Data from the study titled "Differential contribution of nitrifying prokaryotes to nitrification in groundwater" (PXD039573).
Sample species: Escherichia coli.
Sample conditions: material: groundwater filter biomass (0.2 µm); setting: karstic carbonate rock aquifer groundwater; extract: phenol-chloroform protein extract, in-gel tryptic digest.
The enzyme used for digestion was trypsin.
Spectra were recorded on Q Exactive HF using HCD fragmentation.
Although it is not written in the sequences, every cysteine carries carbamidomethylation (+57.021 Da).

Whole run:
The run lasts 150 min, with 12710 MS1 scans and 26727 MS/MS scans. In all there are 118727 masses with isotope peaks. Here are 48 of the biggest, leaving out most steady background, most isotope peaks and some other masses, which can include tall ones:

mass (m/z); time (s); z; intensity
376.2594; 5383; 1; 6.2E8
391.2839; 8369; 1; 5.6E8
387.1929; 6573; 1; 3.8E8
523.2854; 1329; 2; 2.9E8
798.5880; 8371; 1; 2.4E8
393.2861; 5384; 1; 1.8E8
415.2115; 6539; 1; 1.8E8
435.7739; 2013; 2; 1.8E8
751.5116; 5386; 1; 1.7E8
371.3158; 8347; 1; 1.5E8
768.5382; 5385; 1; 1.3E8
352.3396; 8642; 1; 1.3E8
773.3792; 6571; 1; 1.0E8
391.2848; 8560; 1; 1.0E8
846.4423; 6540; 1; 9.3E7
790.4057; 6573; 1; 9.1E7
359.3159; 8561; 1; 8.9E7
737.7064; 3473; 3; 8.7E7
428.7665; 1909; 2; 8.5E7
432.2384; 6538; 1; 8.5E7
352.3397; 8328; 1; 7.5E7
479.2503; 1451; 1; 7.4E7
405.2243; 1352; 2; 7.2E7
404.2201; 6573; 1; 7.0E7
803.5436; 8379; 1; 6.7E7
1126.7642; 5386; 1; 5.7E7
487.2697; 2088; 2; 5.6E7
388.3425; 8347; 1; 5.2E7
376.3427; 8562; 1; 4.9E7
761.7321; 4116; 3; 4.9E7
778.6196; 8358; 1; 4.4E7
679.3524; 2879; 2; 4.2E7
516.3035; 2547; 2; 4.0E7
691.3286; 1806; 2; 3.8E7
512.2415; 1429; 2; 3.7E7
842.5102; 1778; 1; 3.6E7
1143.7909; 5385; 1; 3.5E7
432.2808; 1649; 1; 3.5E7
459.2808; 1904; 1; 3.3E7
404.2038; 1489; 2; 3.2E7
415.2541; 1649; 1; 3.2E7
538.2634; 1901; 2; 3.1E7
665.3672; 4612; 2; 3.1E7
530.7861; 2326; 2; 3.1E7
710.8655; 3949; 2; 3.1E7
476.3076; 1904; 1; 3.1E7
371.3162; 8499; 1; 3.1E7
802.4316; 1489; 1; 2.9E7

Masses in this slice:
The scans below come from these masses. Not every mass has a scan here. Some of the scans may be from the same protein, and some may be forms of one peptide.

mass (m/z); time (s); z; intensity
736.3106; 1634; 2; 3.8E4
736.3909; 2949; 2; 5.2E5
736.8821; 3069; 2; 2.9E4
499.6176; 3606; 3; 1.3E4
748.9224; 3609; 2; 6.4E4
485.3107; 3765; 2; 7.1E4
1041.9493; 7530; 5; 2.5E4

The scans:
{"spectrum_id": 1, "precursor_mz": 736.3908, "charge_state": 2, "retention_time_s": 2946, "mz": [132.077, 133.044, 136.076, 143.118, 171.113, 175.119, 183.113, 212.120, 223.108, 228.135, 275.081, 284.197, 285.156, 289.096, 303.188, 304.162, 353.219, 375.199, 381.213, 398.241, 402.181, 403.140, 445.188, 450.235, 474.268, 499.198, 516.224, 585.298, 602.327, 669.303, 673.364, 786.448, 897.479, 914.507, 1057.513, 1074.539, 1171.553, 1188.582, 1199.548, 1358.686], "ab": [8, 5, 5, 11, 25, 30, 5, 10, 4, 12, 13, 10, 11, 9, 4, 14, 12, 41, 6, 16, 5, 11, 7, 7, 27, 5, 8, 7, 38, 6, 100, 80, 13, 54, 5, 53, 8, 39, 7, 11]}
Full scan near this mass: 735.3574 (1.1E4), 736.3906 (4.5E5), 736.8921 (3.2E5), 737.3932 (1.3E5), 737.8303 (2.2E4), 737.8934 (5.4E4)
Putative peptide: IGLNCQLAQVAER
Match confidence: 0.99
Source protein: Beta-galactosidase (lacZ, P00722, Escherichia coli)
Annotation: 133.044 (immonium C(cam)), 143.118 (a2), 171.113 (b2), 175.119 (y1), 228.135 (int LN), 275.081 (int NC), 284.197 (b3), 285.156 (int GLN), 289.096 (int CQ), 304.162 (y2), 375.199 (y3), 381.213 (b4-NH3), 398.241 (b4), 402.181 (int CQL), 403.140 (int NCQ), 445.188 (int GLNC), 474.268 (y4), 516.224 (int LNCQ), 585.298 (y5-NH3), 602.327 (y5), 669.303 (b6-NH3), 673.364 (y6), 786.448 (y7), 897.479 (y8-NH3), 914.507 (y8), 1057.513 (y9-NH3), 1074.539 (y9), 1171.553 (y10-NH3), 1188.582 (y10), 1358.686 (y12)

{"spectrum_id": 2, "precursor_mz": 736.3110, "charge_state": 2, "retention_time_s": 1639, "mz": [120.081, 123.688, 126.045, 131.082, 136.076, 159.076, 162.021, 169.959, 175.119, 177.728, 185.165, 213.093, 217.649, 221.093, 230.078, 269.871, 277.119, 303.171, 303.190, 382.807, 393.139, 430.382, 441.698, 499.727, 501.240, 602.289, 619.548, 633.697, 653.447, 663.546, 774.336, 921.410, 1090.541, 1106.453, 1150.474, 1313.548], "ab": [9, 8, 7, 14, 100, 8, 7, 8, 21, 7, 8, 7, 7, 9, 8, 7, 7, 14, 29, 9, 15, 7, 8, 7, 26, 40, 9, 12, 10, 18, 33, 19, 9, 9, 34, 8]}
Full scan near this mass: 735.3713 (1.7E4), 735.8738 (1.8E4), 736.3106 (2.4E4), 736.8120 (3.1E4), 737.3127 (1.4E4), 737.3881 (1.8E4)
Putative peptide: SAYGGDFGDTPNDR
Match confidence: 0.99
Source protein: Beta-galactosidase (lacZ, P00722, Escherichia coli)
Annotation: 120.081 (immonium F), 131.082 (a2), 136.076 (immonium Y), 159.076 (b2), 175.119 (y1), 221.093 (int YG), 230.078 (int ND), 393.139 (int YGGD), 501.240 (y4), 602.289 (y5), 774.336 (y7), 921.410 (y8), 1150.474 (y11), 1313.548 (y12)

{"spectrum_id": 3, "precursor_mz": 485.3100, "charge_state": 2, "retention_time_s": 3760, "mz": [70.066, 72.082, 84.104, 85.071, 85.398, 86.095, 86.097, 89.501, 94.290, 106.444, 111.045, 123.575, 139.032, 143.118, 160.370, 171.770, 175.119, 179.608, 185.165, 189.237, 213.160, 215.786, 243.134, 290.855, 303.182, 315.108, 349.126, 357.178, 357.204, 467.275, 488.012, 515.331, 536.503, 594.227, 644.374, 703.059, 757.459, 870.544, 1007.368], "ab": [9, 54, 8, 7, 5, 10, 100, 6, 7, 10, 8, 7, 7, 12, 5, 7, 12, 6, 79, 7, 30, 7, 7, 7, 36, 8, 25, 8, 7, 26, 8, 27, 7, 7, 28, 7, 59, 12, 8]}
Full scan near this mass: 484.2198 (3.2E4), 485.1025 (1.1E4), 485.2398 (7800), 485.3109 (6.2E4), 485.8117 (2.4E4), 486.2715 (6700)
Putative peptide: VLLENLLR
Match confidence: 0.85
Annotation: 72.082 (immonium V), 86.097 (immonium L/I), 175.119 (y1), 185.165 (a2), 213.160 (b2), 243.134 (int LE), 357.178 (int LEN), 515.331 (y4), 644.374 (y5), 757.459 (y6), 870.544 (y7)

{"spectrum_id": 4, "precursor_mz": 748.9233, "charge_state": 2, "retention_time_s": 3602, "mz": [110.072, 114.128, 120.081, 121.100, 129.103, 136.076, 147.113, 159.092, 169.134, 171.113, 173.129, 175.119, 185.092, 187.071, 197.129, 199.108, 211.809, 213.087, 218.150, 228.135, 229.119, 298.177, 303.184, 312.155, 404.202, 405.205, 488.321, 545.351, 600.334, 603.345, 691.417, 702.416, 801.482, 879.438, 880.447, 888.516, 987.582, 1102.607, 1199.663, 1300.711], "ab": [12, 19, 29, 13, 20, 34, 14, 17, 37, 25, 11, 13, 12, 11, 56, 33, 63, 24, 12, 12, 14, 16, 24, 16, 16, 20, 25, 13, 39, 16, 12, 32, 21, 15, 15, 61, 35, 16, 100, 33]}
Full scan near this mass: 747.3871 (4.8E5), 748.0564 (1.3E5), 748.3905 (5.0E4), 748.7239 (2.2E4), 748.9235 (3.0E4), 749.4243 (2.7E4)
Putative peptide: VPTPN(+0.98)VSVVDLTVR
Match confidence: 0.99
Source protein: Glyceraldehyde-3-phosphate dehydrogenase A (gapA, P0A9B4, Escherichia coli)
Annotation: 169.134 (a2), 171.113 (int PT-CO), 175.119 (y1), 185.092 (int PN(+0.98)-CO), 197.129 (b2), 199.108 (int PT), 213.087 (int PN(+0.98)), 229.119 (int DL), 298.177 (b3), 312.155 (int PN(+0.98)V), 488.321 (y4), 600.334 (y11^2), 603.345 (y5), 702.416 (y6), 801.482 (y7), 888.516 (y8), 987.582 (y9), 1102.607 (y10), 1199.663 (y11), 1300.711 (y12)

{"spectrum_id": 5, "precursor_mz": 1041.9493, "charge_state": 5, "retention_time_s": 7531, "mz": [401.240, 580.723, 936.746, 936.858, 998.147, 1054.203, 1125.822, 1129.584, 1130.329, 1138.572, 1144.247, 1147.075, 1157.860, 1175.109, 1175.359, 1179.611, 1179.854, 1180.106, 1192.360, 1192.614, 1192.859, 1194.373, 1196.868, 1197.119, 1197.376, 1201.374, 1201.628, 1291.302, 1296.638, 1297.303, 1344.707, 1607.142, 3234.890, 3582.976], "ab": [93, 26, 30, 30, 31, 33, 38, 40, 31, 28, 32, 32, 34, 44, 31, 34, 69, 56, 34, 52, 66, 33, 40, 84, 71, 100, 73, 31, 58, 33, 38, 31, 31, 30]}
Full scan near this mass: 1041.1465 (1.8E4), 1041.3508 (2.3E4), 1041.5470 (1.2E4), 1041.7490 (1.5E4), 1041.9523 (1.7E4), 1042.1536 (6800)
Putative peptide: unidentified

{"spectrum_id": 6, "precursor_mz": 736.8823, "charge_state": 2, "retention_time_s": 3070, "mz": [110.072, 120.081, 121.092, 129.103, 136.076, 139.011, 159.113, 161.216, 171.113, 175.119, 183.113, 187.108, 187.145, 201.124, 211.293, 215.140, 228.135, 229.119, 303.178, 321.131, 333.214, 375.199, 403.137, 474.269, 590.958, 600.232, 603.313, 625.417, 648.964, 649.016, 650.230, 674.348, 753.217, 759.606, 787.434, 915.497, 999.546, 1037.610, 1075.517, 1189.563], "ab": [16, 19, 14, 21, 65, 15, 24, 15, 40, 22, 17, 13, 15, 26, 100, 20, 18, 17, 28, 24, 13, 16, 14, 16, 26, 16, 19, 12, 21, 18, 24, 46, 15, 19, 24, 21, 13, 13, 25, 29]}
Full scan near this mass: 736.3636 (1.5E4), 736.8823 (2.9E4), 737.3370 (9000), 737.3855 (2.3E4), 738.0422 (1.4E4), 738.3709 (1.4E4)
Relative to scan 1, this peptide measures about 0.98 Da heavier. Shared peaks include scan 1's b2, y1, y3 and y4. Shifted by that mass: scan 1's y5 to 603.313, y6 to 674.348, y7 to 787.434, y8 to 915.497, y9 to 1075.517.
Putative peptide: IGLNCQLAQ(+0.98)VAER
Match confidence: 0.99
Source protein: Beta-galactosidase (lacZ, P00722, Escherichia coli)
Annotation: 171.113 (b2), 175.119 (y1), 375.199 (y3), 403.137 (int NCQ), 474.269 (y4), 603.313 (y5), 674.348 (y6), 787.434 (y7), 915.497 (y8), 1075.517 (y9), 1189.563 (y10)

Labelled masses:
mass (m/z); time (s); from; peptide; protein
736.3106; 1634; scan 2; SAYGGDFGDTPNDR; lacZ
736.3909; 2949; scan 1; IGLNCQLAQVAER; lacZ
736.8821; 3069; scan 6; IGLNCQLAQ(+0.98)VAER; lacZ
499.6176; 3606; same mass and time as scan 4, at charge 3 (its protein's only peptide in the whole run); VPTPN(+0.98)VSVVDLTVR; gapA (rests on one peptide)
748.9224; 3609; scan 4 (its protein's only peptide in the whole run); VPTPN(+0.98)VSVVDLTVR; gapA (rests on one peptide)
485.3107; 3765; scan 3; VLLENLLR; -
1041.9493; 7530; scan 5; unassigned; -

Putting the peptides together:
- Scans 1, 2 and 6: 2 peptides of Beta-galactosidase (lacZ, P00722, Escherichia coli). These scans cover residues 587-600 and 883-895 of its 1024 residues.